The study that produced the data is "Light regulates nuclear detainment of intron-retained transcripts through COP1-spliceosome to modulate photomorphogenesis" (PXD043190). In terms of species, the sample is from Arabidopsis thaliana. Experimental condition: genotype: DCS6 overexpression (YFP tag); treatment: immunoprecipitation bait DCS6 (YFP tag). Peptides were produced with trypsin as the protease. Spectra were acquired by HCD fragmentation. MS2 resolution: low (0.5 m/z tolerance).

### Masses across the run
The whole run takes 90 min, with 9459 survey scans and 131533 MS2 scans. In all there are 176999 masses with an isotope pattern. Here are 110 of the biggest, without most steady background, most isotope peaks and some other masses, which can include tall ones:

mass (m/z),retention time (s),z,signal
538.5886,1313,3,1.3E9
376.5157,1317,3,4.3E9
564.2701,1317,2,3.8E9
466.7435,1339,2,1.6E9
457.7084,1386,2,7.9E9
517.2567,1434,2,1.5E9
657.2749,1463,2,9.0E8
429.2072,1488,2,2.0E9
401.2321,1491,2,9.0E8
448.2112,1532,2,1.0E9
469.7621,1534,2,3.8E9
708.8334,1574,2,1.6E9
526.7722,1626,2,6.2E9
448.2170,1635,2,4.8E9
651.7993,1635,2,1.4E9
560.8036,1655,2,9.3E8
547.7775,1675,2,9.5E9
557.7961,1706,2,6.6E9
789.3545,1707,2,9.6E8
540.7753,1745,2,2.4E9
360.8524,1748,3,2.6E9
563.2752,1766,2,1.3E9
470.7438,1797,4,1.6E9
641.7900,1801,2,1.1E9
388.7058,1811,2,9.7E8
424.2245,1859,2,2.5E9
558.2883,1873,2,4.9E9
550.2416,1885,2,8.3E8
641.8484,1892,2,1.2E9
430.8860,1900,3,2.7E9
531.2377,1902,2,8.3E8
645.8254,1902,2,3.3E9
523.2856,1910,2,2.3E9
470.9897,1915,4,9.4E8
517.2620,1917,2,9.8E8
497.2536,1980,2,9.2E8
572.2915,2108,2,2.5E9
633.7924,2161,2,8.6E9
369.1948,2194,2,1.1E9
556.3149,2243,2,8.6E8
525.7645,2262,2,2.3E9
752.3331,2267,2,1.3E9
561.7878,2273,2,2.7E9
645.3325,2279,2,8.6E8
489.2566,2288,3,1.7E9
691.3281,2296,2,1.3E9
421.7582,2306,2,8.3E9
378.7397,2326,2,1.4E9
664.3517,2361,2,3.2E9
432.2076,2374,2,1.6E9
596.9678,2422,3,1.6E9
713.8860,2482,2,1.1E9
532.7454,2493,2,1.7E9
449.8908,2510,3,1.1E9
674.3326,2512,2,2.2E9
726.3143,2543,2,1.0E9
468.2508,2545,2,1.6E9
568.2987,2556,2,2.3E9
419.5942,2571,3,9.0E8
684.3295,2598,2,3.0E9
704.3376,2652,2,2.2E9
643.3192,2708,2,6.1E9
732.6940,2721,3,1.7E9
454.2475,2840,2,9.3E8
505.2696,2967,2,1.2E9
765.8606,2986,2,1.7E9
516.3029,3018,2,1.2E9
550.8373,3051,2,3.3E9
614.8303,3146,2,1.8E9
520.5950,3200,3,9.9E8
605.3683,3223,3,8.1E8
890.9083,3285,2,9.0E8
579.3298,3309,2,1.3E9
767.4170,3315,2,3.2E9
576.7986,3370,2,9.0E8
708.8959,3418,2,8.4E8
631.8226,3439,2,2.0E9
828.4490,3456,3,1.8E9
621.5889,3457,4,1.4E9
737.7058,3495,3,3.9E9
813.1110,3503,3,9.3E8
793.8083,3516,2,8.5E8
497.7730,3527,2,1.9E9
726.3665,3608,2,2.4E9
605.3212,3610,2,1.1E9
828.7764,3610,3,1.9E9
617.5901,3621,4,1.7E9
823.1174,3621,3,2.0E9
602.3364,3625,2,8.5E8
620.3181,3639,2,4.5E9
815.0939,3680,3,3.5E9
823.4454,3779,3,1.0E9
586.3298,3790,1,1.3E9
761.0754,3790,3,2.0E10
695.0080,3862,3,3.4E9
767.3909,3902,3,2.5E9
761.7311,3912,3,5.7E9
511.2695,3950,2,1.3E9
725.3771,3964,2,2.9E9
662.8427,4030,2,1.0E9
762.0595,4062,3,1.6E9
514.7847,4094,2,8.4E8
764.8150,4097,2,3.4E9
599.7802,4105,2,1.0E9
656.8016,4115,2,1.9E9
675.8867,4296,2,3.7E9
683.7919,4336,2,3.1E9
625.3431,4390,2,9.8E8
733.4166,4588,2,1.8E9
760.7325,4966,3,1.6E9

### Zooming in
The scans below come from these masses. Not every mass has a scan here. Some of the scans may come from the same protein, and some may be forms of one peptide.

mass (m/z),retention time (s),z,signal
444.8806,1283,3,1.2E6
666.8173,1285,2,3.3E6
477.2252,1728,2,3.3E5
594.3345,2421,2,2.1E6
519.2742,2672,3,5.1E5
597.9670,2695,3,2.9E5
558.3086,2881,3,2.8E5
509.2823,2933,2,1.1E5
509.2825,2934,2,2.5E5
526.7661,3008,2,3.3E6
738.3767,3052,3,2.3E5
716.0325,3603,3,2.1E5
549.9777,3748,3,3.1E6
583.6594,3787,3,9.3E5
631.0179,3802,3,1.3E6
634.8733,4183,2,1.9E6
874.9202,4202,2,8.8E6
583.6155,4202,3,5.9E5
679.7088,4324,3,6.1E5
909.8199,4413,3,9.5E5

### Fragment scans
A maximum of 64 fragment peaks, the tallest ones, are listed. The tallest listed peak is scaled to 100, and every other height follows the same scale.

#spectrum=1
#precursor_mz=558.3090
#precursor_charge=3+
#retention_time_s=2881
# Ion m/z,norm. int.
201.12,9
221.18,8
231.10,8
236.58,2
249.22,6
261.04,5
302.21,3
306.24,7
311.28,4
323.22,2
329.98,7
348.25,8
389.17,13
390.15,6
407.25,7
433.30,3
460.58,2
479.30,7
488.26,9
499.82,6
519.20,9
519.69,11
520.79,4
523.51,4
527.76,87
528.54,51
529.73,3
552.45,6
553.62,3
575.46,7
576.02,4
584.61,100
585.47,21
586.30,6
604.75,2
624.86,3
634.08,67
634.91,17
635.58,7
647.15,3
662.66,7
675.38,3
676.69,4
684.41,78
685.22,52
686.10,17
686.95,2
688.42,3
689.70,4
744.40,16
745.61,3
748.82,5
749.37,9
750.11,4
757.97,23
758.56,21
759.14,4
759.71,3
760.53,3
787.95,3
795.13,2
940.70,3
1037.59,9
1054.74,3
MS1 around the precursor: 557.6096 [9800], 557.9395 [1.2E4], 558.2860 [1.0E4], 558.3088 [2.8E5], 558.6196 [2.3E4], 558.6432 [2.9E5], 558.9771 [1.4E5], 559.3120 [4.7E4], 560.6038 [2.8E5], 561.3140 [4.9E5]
Annotated peaks:
- y7, 744.40
- y9++ +GR, 479.30
- y10 +P, 1054.74
- y10++, 527.76
- y11++ +I, 584.61
- y12++ +V, 634.08
- y13++ +T, 684.41
- y14++ +F, 757.97
- b3 +SAF, 306.24
- b4 +T, 407.25
- y10-NH3, 1037.59
- b4-H2O, 389.17
- b5-H2O, 488.26
- y10-H2O++ or y10-NH3++, 519.20
Top candidate: SAFTVIPGRPLSSGQR
Chance of being right: 99%
Alternative assignments: -

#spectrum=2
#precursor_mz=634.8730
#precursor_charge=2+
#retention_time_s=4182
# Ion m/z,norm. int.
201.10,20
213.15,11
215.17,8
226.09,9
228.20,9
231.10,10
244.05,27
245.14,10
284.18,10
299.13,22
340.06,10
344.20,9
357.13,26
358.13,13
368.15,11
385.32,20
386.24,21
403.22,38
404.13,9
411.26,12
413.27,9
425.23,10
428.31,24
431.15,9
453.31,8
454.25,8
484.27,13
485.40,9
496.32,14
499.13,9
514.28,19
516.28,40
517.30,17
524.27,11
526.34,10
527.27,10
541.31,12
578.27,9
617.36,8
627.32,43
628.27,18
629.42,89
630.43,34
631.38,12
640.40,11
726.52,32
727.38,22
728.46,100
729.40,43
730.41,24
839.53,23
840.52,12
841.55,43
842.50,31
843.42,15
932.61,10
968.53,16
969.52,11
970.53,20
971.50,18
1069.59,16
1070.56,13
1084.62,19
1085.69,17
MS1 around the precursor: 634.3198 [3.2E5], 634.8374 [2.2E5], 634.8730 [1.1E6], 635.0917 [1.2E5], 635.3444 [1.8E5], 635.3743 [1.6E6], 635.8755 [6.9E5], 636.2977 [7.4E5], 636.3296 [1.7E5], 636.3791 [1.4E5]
Annotated peaks:
- y3 +PMR, 403.22
- y4 +L, 516.28
- y5 +I, 629.42
- y6 +V, 728.46
- y7 +L, 841.55
- y8 +E, 970.53
- y9 +N, 1084.62
- b3 +ALN, 299.13
- b4 +E, 428.31
- b5 +L, 541.31
- b6 +V, 640.40
- y3-NH3, 386.24
- b4-NH3, 411.26
- b5-NH3, 524.27
- y3 isotope, 404.13
- y4 isotope, 517.30
- y5 isotope, 630.43
- y6 isotope, 729.40
Top candidate: ALNELVILPMR
Chance of being right: 99%
Alternative assignments: -

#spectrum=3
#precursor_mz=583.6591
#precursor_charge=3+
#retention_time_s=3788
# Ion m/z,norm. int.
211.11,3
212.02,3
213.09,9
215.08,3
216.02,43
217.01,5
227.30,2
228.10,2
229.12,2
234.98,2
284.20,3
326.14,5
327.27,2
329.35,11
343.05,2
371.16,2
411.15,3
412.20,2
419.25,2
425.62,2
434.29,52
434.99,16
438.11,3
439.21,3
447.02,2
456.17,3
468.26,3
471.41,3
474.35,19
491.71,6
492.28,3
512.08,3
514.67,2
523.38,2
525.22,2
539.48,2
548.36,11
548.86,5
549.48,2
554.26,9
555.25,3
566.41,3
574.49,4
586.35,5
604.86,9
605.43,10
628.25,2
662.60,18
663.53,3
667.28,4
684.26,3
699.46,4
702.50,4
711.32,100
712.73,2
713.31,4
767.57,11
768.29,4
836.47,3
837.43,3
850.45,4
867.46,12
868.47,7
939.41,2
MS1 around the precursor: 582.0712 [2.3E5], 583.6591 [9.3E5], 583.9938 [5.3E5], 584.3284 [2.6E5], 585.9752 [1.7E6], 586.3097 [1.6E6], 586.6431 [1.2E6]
Annotated peaks:
- y5, 586.35
- y6 +L, 699.46
- y8 +PA, 867.46
- y8++, 434.29
- y10++ +LD, 548.36
- y11++ +I, 604.86
- y12++ +D, 662.60
- y13+++ +P, 474.35
- b2 +TN, 216.02
- y3 or b3, 329.35
- y13++ or b13++, 711.32
- b7 or y14++, 767.57
- y8 isotope, 868.47
Top candidate: TNLPDILDPALTRPGR
Chance of being right: 99%
Alternative assignments: -

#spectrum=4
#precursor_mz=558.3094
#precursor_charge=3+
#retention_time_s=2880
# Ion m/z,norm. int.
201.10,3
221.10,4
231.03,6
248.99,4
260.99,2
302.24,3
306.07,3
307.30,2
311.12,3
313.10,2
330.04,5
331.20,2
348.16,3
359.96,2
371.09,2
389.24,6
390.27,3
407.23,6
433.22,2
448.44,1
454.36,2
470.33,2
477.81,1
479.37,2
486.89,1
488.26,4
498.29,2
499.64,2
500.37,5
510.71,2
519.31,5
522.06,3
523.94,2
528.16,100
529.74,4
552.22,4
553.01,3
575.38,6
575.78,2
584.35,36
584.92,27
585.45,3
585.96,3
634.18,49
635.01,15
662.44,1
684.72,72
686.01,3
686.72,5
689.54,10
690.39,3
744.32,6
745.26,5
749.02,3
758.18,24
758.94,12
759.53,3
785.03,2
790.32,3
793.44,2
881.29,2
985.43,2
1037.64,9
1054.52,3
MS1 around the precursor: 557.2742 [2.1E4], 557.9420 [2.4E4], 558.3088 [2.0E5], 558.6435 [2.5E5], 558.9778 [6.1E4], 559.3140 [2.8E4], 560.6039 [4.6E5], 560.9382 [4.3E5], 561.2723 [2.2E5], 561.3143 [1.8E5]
The same precursor as scan 1 and at about the same time. The peaks in common include that scan's y7, y9++, y10, y10++, y11++, y12++, y13++ and y14++.
Annotated peaks:
- y7, 744.32
- y9++ +GR, 479.37
- y10 +P, 1054.52
- y10++, 528.16
- y11++ +I, 584.35
- y12++ +V, 634.18
- y13++ +T, 684.72
- y14++ +F, 758.18
- b3 +SAF, 306.07
- b4 +T, 407.23
- b14++, 686.01
- y10-NH3, 1037.64
- b4-H2O, 389.24
- b5-H2O, 488.26
Top candidate: SAFTVIPGRPLSSGQR
Chance of being right: 99%
Alternative assignments: -

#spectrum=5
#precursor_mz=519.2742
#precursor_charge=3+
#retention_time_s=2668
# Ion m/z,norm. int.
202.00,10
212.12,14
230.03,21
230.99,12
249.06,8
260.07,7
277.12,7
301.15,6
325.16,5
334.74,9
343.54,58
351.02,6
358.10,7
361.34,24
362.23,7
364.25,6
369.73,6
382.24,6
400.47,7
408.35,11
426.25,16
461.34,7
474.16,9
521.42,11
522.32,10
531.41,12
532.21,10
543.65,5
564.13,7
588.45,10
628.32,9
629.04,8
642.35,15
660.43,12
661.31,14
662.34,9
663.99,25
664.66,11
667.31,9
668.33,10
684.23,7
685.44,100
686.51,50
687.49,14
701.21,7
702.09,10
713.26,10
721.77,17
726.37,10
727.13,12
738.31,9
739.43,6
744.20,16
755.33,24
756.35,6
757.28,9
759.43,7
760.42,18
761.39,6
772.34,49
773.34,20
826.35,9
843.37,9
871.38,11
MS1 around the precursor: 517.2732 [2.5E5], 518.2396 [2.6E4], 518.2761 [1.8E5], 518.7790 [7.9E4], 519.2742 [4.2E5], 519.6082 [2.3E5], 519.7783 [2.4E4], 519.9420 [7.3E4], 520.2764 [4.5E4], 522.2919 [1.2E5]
Annotated peaks:
- y2 +LK, 260.07
- y3 +T, 361.34
- y5 +NL, 588.45
- y6 +P, 685.44
- y6++, 343.54
- y10++, 564.13
- y11++ +E, 628.32
- y12++ +A, 663.99
- b2 +ND, 230.03
- b3 +A, 301.15
- b6 +ERD, 701.21
- b7 +A, 772.34
- b8 +V, 871.38
- b2-H2O, 212.12
- b6-NH3, 684.23
- a2, 202.00
- y3 isotope, 362.23
- y6 isotope, 686.51
- b7 isotope, 773.34
Top candidate: NDAERDAVPNLTLK
Chance of being right: 99%
Alternative assignments: -

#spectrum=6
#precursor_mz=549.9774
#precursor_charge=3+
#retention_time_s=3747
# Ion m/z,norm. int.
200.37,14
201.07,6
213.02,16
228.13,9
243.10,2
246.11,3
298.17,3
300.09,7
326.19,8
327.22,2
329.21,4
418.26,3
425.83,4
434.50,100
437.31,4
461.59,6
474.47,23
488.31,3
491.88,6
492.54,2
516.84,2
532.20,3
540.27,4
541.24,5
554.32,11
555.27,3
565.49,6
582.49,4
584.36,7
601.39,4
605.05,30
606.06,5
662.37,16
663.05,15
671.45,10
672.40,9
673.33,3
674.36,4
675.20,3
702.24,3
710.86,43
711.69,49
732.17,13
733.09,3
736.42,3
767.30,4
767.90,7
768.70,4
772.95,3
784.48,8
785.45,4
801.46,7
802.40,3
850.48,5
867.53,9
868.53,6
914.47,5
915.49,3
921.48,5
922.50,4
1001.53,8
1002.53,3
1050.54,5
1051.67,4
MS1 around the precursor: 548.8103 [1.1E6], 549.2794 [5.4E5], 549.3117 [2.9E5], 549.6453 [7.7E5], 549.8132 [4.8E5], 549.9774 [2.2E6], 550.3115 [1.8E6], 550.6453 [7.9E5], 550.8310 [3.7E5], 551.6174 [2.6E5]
Relative to scan 3, the neutral mass is about 101.05 Da lighter. Shared peaks include scan 3's y8, y8++, y11++, y12++ and y13+++.
Annotated peaks:
- y3 +PGR, 329.21
- y8, 867.53
- y8++, 434.50
- y9++ +D, 491.88
- y11++ +IL, 605.05
- y12++ +D, 662.37
- y13++ +P, 710.86
- y13+++, 474.47
- b2 +NL, 228.13
- y8 isotope, 868.53
Top candidate: NLPDILDPALTRPGR
Chance of being right: 99%
Alternative assignments: -

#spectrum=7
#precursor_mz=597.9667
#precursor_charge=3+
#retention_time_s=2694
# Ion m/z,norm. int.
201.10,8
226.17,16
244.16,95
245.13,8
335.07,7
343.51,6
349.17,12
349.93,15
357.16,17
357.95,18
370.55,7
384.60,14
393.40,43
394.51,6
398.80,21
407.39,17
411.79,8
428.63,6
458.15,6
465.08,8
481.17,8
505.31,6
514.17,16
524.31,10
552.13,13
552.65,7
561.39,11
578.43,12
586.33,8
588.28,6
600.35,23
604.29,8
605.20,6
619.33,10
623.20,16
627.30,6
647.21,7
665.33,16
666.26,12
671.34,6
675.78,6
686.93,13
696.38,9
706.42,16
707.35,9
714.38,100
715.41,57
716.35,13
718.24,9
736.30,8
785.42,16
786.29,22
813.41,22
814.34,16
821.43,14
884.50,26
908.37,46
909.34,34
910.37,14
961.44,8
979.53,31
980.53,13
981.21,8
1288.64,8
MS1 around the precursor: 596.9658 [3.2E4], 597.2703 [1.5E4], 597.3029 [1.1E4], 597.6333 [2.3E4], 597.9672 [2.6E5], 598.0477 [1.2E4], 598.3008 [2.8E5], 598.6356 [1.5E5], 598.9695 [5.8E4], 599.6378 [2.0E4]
Annotated peaks:
- y2 +PK, 244.16
- y5 +DFI, 619.33
- y6 +S, 706.42
- y7 +D, 821.43
- y8 +S, 908.37
- y9 +A, 979.53
- b2 +SL, 201.10
- b5 +RQD, 600.35
- b6 +N, 714.38
- b6++, 357.95
- b7 +V, 813.41
- b7++, 407.39
- b8 +A, 884.50
- b12, 1288.64
- y2-H2O, 226.17
- y9-H2O, 961.44
- y9-H2O++, 481.17
- b6-H2O, 696.38
- b11-H2O++, 578.43
- a7, 785.42
- b3 or y3, 357.16
- y13++ or b13++, 718.24
- y6 isotope, 707.35
- b6 isotope, 715.41
- y8 isotope, 909.34
- y9 isotope, 980.53
Top candidate: SLRQDNVASDSDFIPK
Chance of being right: 99%
Alternative assignments: -

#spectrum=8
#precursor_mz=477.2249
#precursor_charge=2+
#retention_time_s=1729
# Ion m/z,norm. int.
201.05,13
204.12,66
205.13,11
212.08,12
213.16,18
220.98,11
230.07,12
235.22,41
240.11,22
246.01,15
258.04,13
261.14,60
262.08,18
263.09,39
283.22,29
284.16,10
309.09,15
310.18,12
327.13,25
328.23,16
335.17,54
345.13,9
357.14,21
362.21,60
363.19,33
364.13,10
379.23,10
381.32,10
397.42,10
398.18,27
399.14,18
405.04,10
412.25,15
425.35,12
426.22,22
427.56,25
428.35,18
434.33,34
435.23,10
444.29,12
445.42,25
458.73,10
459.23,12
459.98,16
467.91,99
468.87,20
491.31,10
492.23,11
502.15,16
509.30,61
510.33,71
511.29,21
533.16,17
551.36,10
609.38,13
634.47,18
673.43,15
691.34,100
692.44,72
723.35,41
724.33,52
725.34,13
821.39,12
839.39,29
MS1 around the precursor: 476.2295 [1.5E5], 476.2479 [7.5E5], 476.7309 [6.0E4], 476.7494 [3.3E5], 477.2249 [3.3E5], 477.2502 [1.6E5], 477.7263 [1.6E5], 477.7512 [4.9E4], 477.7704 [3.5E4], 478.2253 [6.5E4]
Annotated peaks:
- y2 +GK, 204.12
- y3 +M, 335.17
- y4 +V, 434.33
- y5 +V, 533.16
- y6 +T, 634.47
- y7 +G, 691.34
- b2 +DM(+15.99), 263.09
- y8-NH3, 821.39
- b5-H2O, 502.15
- a2, 235.22
- precursor-H2O++, 467.91
- y4 isotope, 435.23
Top candidate: DM(+15.99)GTVVMGK
Chance of being right: 99%
Alternative assignments: -

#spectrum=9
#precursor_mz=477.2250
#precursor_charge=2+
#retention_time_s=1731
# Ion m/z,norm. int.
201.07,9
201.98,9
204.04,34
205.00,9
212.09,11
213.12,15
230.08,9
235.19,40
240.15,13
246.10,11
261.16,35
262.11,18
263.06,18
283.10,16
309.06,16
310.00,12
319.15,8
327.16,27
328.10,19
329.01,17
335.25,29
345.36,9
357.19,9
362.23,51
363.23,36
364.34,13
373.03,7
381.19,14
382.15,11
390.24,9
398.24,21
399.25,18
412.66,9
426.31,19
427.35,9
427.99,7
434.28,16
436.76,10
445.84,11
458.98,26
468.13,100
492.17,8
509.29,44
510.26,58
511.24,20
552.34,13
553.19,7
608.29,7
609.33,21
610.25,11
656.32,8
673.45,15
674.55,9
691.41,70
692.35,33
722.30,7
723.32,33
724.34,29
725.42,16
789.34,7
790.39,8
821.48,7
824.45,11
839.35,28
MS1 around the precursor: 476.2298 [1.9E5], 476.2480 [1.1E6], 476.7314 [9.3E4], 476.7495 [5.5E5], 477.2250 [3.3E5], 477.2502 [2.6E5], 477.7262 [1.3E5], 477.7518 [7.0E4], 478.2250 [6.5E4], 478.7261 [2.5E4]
The same precursor as scan 8 and at about the same time. Shared peaks include that scan's b2, y2, y3, y4 and y7.
Annotated peaks:
- y2 +GK, 204.04
- y3 +M, 335.25
- y4 +V, 434.28
- y7 +GTV, 691.41
- b2 +DM(+15.99), 263.06
- y8-NH3, 821.48
- b8-H2O, 789.34
- b8-NH3, 790.39
- a2, 235.19
- a7, 722.30
- precursor-H2O++, 468.13
- y7 isotope, 692.35
Top candidate: DM(+15.99)GTVVMGK
Chance of being right: 95%
Alternative assignments: -

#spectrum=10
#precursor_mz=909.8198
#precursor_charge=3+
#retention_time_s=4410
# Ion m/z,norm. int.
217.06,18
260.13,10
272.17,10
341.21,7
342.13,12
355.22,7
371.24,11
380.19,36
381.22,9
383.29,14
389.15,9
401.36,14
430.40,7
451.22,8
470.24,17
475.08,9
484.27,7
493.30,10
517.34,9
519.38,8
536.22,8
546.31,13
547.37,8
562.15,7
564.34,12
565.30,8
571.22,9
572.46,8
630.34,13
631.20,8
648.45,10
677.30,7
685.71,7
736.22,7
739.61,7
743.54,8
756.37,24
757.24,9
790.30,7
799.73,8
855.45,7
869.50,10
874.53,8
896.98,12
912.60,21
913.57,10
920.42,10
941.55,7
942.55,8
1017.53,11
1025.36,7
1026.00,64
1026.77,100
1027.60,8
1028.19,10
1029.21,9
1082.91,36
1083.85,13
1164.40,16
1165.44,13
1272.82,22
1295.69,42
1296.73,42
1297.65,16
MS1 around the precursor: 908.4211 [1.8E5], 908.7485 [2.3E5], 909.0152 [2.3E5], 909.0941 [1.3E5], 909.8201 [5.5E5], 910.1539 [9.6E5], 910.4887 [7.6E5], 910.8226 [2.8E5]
Annotated peaks:
- y2 +LK, 260.13
- y3 +E, 389.15
- y4 +Q, 517.34
- y5 +L, 630.34
- y6 +L, 743.54
- y12, 1295.69
- y12++, 648.45
- y16++, 855.45
- y17++ +E, 920.42
- y19++ +PD, 1026.00
- y20++ +L, 1082.91
- y21++ +Y, 1164.40
- b3 +AIS, 272.17
- b4 +E, 401.36
- b5 +Y, 564.34
- b6 +L, 677.30
- y3-H2O, 371.24
- b4-H2O, 383.29
- b5-H2O, 546.31
- a5, 536.22
- b7-H2O or b14-H2O++, 756.37
- y12 isotope, 1296.73
Top candidate: AISEYLPDEQTGKPSSLPALLQELK
Chance of being right: 99%
Alternative assignments: -

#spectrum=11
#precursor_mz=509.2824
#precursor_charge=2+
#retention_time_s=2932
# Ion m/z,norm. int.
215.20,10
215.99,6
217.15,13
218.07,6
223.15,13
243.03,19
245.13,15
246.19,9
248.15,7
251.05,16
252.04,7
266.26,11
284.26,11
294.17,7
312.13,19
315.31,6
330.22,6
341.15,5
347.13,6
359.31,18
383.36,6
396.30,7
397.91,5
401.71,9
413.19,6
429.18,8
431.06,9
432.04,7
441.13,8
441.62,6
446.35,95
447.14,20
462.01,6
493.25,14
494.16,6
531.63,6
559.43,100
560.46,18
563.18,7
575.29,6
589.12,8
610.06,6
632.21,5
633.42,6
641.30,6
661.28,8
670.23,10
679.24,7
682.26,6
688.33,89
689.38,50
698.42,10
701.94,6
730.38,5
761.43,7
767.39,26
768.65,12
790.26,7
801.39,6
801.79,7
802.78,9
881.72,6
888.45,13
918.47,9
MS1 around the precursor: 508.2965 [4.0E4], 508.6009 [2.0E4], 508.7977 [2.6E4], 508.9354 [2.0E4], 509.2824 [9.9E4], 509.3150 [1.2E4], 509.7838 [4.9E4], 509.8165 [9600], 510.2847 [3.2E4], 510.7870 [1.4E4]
Annotated peaks:
- y2 +AR, 246.19
- y3 +I, 359.31
- y4 +S, 446.35
- y5 +I, 559.43
- y6 +E, 688.33
- y8 +SL, 888.45
- b2 +ES, 217.15
- b3 +L, 330.22
- b3-H2O, 312.13
- b6-H2O, 641.30
- y5 isotope, 560.46
- y6 isotope, 689.38
Top candidate: ESLEISIAR
Chance of being right: 99%
Alternative assignments: -

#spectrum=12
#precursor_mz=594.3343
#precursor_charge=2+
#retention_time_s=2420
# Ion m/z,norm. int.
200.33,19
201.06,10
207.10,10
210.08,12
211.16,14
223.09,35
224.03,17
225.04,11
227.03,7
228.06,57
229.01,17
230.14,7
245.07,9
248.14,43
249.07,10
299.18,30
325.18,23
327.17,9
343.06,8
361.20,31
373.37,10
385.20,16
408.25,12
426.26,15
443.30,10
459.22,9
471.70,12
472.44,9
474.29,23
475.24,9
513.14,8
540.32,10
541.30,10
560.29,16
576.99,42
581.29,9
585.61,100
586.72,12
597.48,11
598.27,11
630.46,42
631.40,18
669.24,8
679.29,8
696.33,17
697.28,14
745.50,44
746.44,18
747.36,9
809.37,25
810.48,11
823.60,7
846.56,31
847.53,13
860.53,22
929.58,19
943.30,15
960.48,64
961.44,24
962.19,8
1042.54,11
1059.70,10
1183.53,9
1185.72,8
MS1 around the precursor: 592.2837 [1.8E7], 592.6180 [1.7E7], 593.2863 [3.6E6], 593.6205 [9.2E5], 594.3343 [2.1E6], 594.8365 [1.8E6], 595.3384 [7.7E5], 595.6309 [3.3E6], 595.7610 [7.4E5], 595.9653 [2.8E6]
Annotated peaks:
- y2 +TK, 248.14
- y3 +L, 361.20
- y4 +I, 474.29
- y6 +GV, 630.46
- y7 +D, 745.50
- y7++, 373.37
- y8 +T, 846.56
- y9 +N, 960.48
- y10 +V, 1059.70
- b2 +QV, 228.06
- b4 +NT, 443.30
- y10-NH3, 1042.54
- b2-H2O, 210.08
- b2-NH3, 211.16
- b3-NH3, 325.18
- b4-NH3, 426.26
- b7-H2O, 696.33
- b8-H2O, 809.37
- precursor-H2O++, 585.61
- y4 isotope, 475.24
- y6 isotope, 631.40
- y7 isotope, 746.44
- b8-H2O isotope, 810.48
- y8 isotope, 847.53
- y9 isotope, 961.44
Top candidate: QVNTDGVILTK
Chance of being right: 99%
Alternative assignments: -

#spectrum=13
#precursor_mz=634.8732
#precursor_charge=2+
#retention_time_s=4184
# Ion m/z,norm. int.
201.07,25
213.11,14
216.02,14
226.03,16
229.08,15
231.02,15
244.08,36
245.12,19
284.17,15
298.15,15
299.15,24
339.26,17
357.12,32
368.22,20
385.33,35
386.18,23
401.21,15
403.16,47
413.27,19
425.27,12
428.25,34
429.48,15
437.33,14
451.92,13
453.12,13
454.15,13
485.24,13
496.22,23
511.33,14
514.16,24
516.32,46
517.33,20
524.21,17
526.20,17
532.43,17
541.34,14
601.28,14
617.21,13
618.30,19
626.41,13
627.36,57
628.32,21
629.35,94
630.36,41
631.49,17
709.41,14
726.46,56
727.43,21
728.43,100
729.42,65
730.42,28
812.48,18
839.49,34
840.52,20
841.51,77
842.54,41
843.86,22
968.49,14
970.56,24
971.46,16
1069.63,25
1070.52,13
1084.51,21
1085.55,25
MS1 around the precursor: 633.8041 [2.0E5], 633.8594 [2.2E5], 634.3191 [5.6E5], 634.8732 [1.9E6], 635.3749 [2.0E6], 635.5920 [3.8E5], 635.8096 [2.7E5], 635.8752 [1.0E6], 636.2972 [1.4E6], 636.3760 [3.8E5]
The same precursor as scan 2 and at about the same time. Recurring here: that scan's b5, y3, y4, y5, y6, y7, y8 and y9.
Annotated peaks:
- y3 +PMR, 403.16
- y4 +L, 516.32
- y5 +I, 629.35
- y6 +V, 728.43
- y7 +L, 841.51
- y8 +E, 970.56
- y9 +N, 1084.51
- b3 +ALN, 299.15
- b4 +E, 428.25
- b5 +L, 541.34
- b5-NH3, 524.21
- y4 isotope, 517.33
- y5 isotope, 630.36
- y7 isotope, 842.54
- y8 isotope, 971.46
Top candidate: ALNELVILPMR
Chance of being right: 99%
Alternative assignments: -

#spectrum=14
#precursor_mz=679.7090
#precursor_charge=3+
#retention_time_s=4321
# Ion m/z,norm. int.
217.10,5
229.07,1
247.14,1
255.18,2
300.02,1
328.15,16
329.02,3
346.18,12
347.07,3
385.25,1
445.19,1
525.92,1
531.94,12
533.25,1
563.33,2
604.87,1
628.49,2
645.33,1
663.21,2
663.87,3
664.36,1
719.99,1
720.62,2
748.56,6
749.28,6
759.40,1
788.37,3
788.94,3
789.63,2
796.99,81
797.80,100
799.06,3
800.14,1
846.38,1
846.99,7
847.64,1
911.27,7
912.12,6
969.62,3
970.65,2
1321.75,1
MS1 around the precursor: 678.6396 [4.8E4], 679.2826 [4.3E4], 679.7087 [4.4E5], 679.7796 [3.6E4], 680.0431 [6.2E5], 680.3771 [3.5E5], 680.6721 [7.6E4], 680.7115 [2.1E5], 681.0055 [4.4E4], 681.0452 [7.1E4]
Annotated peaks:
- y3 +LPR, 385.25
- y8, 969.62
- y11++ +AER, 663.87
- y13++ +GL, 748.56
- y14++ +P, 796.99
- y14+++, 531.94
- y15++ +V, 846.99
- y16++ +E, 911.27
- b2 +DT, 217.10
- b3 +E, 346.18
- b4 +V, 445.19
- b3-H2O, 328.15
- y8 isotope, 970.65
Top candidate: DTEVPGLAERPINIFLPR
Chance of being right: 99%
Alternative assignments: -

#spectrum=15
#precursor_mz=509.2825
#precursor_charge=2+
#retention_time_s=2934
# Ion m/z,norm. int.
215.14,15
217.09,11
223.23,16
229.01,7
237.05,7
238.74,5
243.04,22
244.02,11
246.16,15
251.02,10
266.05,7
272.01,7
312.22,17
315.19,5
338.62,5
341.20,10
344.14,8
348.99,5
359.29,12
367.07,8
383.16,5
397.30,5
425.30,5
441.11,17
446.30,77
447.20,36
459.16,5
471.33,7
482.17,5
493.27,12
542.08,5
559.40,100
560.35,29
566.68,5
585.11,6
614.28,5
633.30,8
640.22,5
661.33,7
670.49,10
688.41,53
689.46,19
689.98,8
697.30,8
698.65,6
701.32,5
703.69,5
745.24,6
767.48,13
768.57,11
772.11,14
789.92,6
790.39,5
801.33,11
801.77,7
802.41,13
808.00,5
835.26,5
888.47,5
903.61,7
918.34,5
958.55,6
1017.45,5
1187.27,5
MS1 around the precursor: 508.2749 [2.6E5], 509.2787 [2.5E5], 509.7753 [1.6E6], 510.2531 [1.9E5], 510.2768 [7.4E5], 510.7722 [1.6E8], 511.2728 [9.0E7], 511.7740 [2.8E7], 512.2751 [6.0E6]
The same precursor as scan 11 and at about the same time. Shared peaks include scan 11's b2, y2, y3, y4, y5, y6 and y8.
Annotated peaks:
- y2 +AR, 246.16
- y3 +I, 359.29
- y4 +S, 446.30
- y5 +I, 559.40
- y6 +E, 688.41
- y8 +SL, 888.47
- b2 +ES, 217.09
- b4 +LE, 459.16
- y3-H2O, 341.20
- y6-H2O, 670.49
- b3-H2O, 312.22
- y5 isotope, 560.35
- y6 isotope, 689.46
Top candidate: ESLEISIAR
Chance of being right: 99%
Alternative assignments: -

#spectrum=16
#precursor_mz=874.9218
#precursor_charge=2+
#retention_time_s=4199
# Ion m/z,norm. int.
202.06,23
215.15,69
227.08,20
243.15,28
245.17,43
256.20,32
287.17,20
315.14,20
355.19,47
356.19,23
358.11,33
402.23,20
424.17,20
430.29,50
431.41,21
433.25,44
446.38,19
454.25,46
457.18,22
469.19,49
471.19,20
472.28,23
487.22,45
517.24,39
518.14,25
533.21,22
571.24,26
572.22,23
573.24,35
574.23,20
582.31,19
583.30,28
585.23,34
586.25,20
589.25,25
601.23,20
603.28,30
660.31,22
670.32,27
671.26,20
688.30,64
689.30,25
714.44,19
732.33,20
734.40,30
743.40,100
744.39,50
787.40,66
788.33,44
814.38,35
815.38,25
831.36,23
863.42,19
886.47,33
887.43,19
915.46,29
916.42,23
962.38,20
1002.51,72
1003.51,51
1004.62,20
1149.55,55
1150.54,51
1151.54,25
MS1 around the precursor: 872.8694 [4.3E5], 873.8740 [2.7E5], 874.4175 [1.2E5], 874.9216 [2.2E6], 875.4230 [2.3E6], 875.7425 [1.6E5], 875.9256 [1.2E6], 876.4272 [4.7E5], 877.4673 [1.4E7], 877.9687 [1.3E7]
Annotated peaks:
- y3 +PWK, 430.29
- y4 +S, 517.24
- y6 +PE, 743.40
- y7 +A, 814.38
- y8 +T, 915.46
- y9 +S, 1002.51
- y10 +F, 1149.55
- b2 +EI, 243.15
- b4 +ED, 487.22
- y2-H2O, 315.14
- b4-H2O, 469.19
- b5-H2O, 582.31
- a2, 215.15
- y6 isotope, 744.39
- y9 isotope, 1003.51
Top candidate: EIEDLFSTAPESPWK
Chance of being right: 99%
Alternative assignments: -

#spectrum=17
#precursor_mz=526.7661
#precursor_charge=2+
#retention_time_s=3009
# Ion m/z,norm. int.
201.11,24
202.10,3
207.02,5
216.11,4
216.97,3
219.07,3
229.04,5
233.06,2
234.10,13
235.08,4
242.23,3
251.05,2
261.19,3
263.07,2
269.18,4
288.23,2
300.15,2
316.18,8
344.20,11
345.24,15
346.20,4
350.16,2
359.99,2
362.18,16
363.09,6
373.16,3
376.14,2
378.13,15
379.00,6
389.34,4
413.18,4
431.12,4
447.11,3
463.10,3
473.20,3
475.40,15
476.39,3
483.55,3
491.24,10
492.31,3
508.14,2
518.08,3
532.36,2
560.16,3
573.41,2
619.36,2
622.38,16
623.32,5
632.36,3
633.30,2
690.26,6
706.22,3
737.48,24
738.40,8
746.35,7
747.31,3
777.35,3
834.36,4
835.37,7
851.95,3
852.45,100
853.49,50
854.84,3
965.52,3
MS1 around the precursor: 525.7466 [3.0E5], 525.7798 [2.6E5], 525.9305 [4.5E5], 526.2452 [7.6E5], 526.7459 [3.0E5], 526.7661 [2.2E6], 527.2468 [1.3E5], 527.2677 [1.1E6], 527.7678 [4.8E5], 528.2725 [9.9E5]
Annotated peaks:
- y2 +SK, 234.10
- y3 +Q, 362.18
- y4 +I, 475.40
- y5 +F, 622.38
- y6 +D, 737.48
- y7 +D, 852.45
- y8 +L, 965.52
- b2 +SL, 201.11
- b3 +D, 316.18
- b4 +D, 431.12
- y3-H2O, 344.20
- y3-NH3, 345.24
- y7-H2O, 834.36
- y7-NH3, 835.37
- b4-H2O, 413.18
- a3, 288.23
- y3 isotope, 363.09
- y4 isotope, 476.39
- y5 isotope, 623.32
- y6 isotope, 738.40
- y7 isotope, 853.49
Top candidate: SLDDFIQSK
Chance of being right: 99%
Alternative assignments: -

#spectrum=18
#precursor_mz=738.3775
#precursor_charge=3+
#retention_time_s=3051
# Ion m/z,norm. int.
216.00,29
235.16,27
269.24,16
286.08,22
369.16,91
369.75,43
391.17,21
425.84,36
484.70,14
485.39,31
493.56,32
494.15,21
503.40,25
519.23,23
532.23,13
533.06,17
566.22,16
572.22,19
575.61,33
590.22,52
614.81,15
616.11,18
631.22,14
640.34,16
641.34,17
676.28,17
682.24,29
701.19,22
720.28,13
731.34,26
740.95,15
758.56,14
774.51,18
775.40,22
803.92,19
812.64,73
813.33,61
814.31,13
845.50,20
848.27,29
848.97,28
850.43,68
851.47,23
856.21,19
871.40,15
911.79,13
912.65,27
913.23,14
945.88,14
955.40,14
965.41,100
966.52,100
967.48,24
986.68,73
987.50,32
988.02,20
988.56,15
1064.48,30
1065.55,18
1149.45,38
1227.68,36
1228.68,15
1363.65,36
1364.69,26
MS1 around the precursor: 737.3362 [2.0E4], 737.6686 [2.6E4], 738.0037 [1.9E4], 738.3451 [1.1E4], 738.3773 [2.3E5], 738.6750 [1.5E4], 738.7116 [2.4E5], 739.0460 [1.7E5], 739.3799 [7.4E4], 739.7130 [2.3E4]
Annotated peaks:
- y4, 503.40
- y5 +H, 640.34
- y6++ +P, 369.16
- y7 +I, 850.43
- y7++, 425.84
- y8 +D, 965.41
- y9 +V, 1064.48
- y10 +Y, 1227.68
- y10++, 614.81
- y14++, 812.64
- y15++ +A, 848.27
- y16++ +K, 911.79
- y17++ +S, 955.40
- b4, 391.17
- b5 +K, 519.23
- b6 +A, 590.22
- b9 +PAL, 871.40
- b10 +D, 986.68
- b10++, 493.56
- b11 +Y, 1149.45
- b11++, 575.61
- b13 +VD, 1363.65
- b13++, 682.24
- b16++ +IPH, 856.21
- y6-NH3, 720.28
- b3-H2O, 286.08
- b6-H2O, 572.22
- b10-H2O++, 484.70
- y7 isotope, 851.47
- b10 isotope, 987.50
- y9 isotope, 1065.55
- y10 isotope, 1228.68
- b13 isotope, 1364.69
Top candidate: STDSKAPALDYVDIPHSQIR
Chance of being right: 99%
Alternative assignments: -

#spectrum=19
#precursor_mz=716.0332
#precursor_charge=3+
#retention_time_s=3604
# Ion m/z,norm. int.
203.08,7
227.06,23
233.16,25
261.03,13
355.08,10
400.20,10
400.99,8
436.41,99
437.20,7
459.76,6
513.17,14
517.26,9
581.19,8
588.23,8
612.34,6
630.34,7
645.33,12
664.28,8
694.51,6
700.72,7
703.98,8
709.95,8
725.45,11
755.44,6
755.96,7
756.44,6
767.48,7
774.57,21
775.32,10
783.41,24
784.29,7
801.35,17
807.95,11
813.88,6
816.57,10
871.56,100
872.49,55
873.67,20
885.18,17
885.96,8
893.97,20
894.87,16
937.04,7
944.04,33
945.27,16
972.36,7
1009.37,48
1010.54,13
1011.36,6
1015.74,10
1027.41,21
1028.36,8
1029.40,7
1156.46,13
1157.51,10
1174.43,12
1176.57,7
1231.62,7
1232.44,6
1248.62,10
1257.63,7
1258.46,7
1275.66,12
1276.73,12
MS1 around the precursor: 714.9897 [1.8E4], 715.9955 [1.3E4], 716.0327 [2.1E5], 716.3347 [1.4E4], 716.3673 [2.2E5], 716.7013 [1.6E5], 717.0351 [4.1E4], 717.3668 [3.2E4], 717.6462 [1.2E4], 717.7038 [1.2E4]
Annotated peaks:
- y5, 517.26
- y6 +Q, 645.33
- y7 +E, 774.57
- y8 +P, 871.56
- y8++, 436.41
- y9 +T, 972.36
- y11 +EF, 1248.62
- y14++ +RLP, 807.95
- y16++ +GD, 893.97
- y18++ +MV, 1009.37
- b2 +EM, 261.03
- b7, 801.35
- b9 +PE, 1027.41
- b10 +F, 1174.43
- b10++, 588.23
- b11 +T, 1275.66
- y7-H2O, 756.44
- y11-NH3, 1231.62
- y12-H2O++, 664.28
- b7-H2O, 783.41
- b10-H2O, 1156.46
- b11-H2O, 1257.63
- b11-NH3, 1258.46
- a2, 233.16
- precursor-H2O+++, 709.95
- y8 isotope, 872.49
- b9 isotope, 1028.36
- b10-H2O isotope, 1157.51
- y11-NH3 isotope, 1232.44
Top candidate: EMVGDRLPEFTPEQSALVK
Chance of being right: 99%
Alternative assignments: -

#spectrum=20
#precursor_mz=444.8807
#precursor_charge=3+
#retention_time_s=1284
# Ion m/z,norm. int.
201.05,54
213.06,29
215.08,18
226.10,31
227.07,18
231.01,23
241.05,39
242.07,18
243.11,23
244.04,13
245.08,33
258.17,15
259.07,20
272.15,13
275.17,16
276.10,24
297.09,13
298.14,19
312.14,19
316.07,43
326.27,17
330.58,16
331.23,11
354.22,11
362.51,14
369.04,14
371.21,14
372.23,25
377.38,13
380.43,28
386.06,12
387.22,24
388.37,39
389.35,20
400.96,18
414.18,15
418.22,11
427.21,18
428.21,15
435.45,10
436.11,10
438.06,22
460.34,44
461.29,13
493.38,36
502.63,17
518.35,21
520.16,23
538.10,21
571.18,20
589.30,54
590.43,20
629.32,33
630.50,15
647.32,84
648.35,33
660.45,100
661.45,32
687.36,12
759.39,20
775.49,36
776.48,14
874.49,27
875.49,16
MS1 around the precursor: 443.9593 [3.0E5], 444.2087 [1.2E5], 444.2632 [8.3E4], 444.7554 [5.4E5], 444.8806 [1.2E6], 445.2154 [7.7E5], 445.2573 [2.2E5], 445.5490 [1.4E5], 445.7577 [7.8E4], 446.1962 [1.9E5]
Annotated peaks:
- y2 +KK, 275.17
- y4 +AN, 460.34
- y5 +E, 589.30
- y6 +A, 660.45
- y7 +V, 759.39
- y7++, 380.43
- y8 +D, 874.49
- y8++, 438.06
- y9++ +E, 502.63
- y10++ +A, 538.10
- b2 +EE, 259.07
- y2-NH3, 258.17
- b2-H2O, 241.05
- b3-H2O, 312.14
- y4 isotope, 461.29
- y5 isotope, 590.43
- y6 isotope, 661.45
- y8 isotope, 875.49
Top candidate: EEAEDVAEANKK
Chance of being right: 99%
Alternative assignments: -

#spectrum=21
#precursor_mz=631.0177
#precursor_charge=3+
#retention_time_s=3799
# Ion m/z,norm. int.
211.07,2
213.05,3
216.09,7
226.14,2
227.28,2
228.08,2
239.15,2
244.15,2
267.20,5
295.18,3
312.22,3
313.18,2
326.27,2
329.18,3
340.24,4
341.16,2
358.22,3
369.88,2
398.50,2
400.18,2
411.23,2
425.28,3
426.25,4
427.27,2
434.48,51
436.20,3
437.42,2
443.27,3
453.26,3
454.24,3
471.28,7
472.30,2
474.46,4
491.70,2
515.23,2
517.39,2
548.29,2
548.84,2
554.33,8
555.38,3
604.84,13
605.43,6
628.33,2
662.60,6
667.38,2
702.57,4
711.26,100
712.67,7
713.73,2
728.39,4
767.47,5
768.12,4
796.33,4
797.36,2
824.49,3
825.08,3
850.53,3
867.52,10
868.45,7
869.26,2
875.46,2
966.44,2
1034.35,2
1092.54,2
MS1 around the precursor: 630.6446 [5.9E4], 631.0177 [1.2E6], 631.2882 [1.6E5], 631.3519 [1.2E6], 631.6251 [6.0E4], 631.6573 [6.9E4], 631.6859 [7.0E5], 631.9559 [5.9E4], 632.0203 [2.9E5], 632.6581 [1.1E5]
Against scan 3, the neutral mass is about 142.08 Da heavier. Shared peaks include scan 3's y8, y8++, y11++ and y12++. Shifted by that mass: scan 3's b2 to 358.22 (b4 here).
Annotated peaks:
- y3 +PGR, 329.18
- y8, 867.52
- y8++, 434.48
- y11++ +ILD, 604.84
- y12++ +D, 662.60
- y13++ +P, 711.26
- y14++ +L, 767.47
- y15++ +N, 824.49
- b4, 358.22
- b5 +L, 471.28
- b8 +PDI, 796.33
- y3-NH3, 312.22
- b4-H2O, 340.24
- b5-H2O, 453.26
- a3, 216.09
- b5 isotope, 472.30
- b8 isotope, 797.36
- y8 isotope, 868.45
Top candidate: AATNLPDILDPALTRPGR
Chance of being right: 99%
Alternative assignments: -

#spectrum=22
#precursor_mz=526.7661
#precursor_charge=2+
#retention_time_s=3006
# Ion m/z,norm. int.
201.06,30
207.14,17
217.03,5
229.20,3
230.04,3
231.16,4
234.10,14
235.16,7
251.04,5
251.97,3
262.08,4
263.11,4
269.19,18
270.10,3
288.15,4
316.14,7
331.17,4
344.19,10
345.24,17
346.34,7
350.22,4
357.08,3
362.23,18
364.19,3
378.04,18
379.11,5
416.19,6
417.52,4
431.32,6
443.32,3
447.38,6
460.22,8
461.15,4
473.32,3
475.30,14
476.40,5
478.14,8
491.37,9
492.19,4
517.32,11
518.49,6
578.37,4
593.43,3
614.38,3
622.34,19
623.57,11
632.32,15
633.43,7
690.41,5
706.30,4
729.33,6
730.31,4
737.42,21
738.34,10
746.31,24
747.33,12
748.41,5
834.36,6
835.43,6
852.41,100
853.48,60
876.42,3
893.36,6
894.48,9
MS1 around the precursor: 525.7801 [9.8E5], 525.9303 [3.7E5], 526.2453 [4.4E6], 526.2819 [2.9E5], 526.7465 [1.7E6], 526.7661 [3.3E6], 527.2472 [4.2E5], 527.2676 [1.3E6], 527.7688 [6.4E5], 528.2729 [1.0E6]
Same precursor as scan 17 and at about the same time. The peaks in common include scan 17's b2, b3, y2, y3, y4, y5, y6 and y7.
Annotated peaks:
- y2 +SK, 234.10
- y3 +Q, 362.23
- y4 +I, 475.30
- y5 +F, 622.34
- y6 +D, 737.42
- y7 +D, 852.41
- b2 +SL, 201.06
- b3 +D, 316.14
- b5 +DF, 578.37
- y3-H2O, 344.19
- y3-NH3, 345.24
- y7-H2O, 834.36
- a3, 288.15
- y4 isotope, 476.40
- y6 isotope, 738.34
- y7 isotope, 853.48
Top candidate: SLDDFIQSK
Chance of being right: 99%
Alternative assignments: -

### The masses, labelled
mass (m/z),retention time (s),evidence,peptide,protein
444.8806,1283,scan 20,EEAEDVAEANKK,T10O22.4 (Q9LM39)
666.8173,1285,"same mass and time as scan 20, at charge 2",EEAEDVAEANKK,T10O22.4 (Q9LM39)
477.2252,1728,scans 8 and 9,DM(+15.99)GTVVMGK,T10O22.4 (Q9LM39)
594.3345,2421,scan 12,QVNTDGVILTK,AAA+ ATPase domain-containing protein (A0A178W6M4)
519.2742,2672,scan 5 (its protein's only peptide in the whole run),NDAERDAVPNLTLK,PER1 (rests on one peptide)
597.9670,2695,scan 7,SLRQDNVASDSDFIPK,FTSH11
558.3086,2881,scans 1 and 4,SAFTVIPGRPLSSGQR,AAA+ ATPase domain-containing protein (A0A178W6M4)
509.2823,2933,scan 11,ESLEISIAR,AAA+ ATPase domain-containing protein (A0A178W6M4)
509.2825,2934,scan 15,ESLEISIAR,AAA+ ATPase domain-containing protein (A0A178W6M4)
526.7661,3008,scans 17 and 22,SLDDFIQSK,AAA+ ATPase domain-containing protein (A0A178W6M4)
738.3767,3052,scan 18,STDSKAPALDYVDIPHSQIR,At1g54220
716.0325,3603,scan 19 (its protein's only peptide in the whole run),EMVGDRLPEFTPEQSALVK,TGG4 (rests on one peptide)
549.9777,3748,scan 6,NLPDILDPALTRPGR,FTSH11
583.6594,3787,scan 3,TNLPDILDPALTRPGR,FTSH11
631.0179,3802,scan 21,AATNLPDILDPALTRPGR,FTSH11
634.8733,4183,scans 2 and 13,ALNELVILPMR,AAA+ ATPase domain-containing protein (A0A178W6M4)
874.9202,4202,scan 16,EIEDLFSTAPESPWK,MIRO1
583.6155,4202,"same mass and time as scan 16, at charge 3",EIEDLFSTAPESPWK,MIRO1
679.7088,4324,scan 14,DTEVPGLAERPINIFLPR,TRN1
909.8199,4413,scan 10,AISEYLPDEQTGKPSSLPALLQELK,FTSH11

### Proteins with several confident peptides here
- Scans 1, 2, 4, 11, 12, 13, 15, 17 and 22: 5 peptides of AAA+ ATPase domain-containing protein (AXX17_At1g44380, A0A178W6M4). These scans cover residues 381-396, 621-631, 664-672, 725-735 and 958-966 of its 1003 residues.
- Scans 3, 6, 7, 10 and 21: 5 peptides of ATP-dependent zinc metalloprotease FTSH 11, chloroplastic/mitochondrial (FTSH11, Q9FGM0). These scans cover residues 61-76, 236-260 and 501-518 of its 806 residues.
- Scans 8, 9 and 20: 2 peptides of T10O22.4 (Q9LM39). These scans cover residues 108-119 and 379-387 of its 615 residues.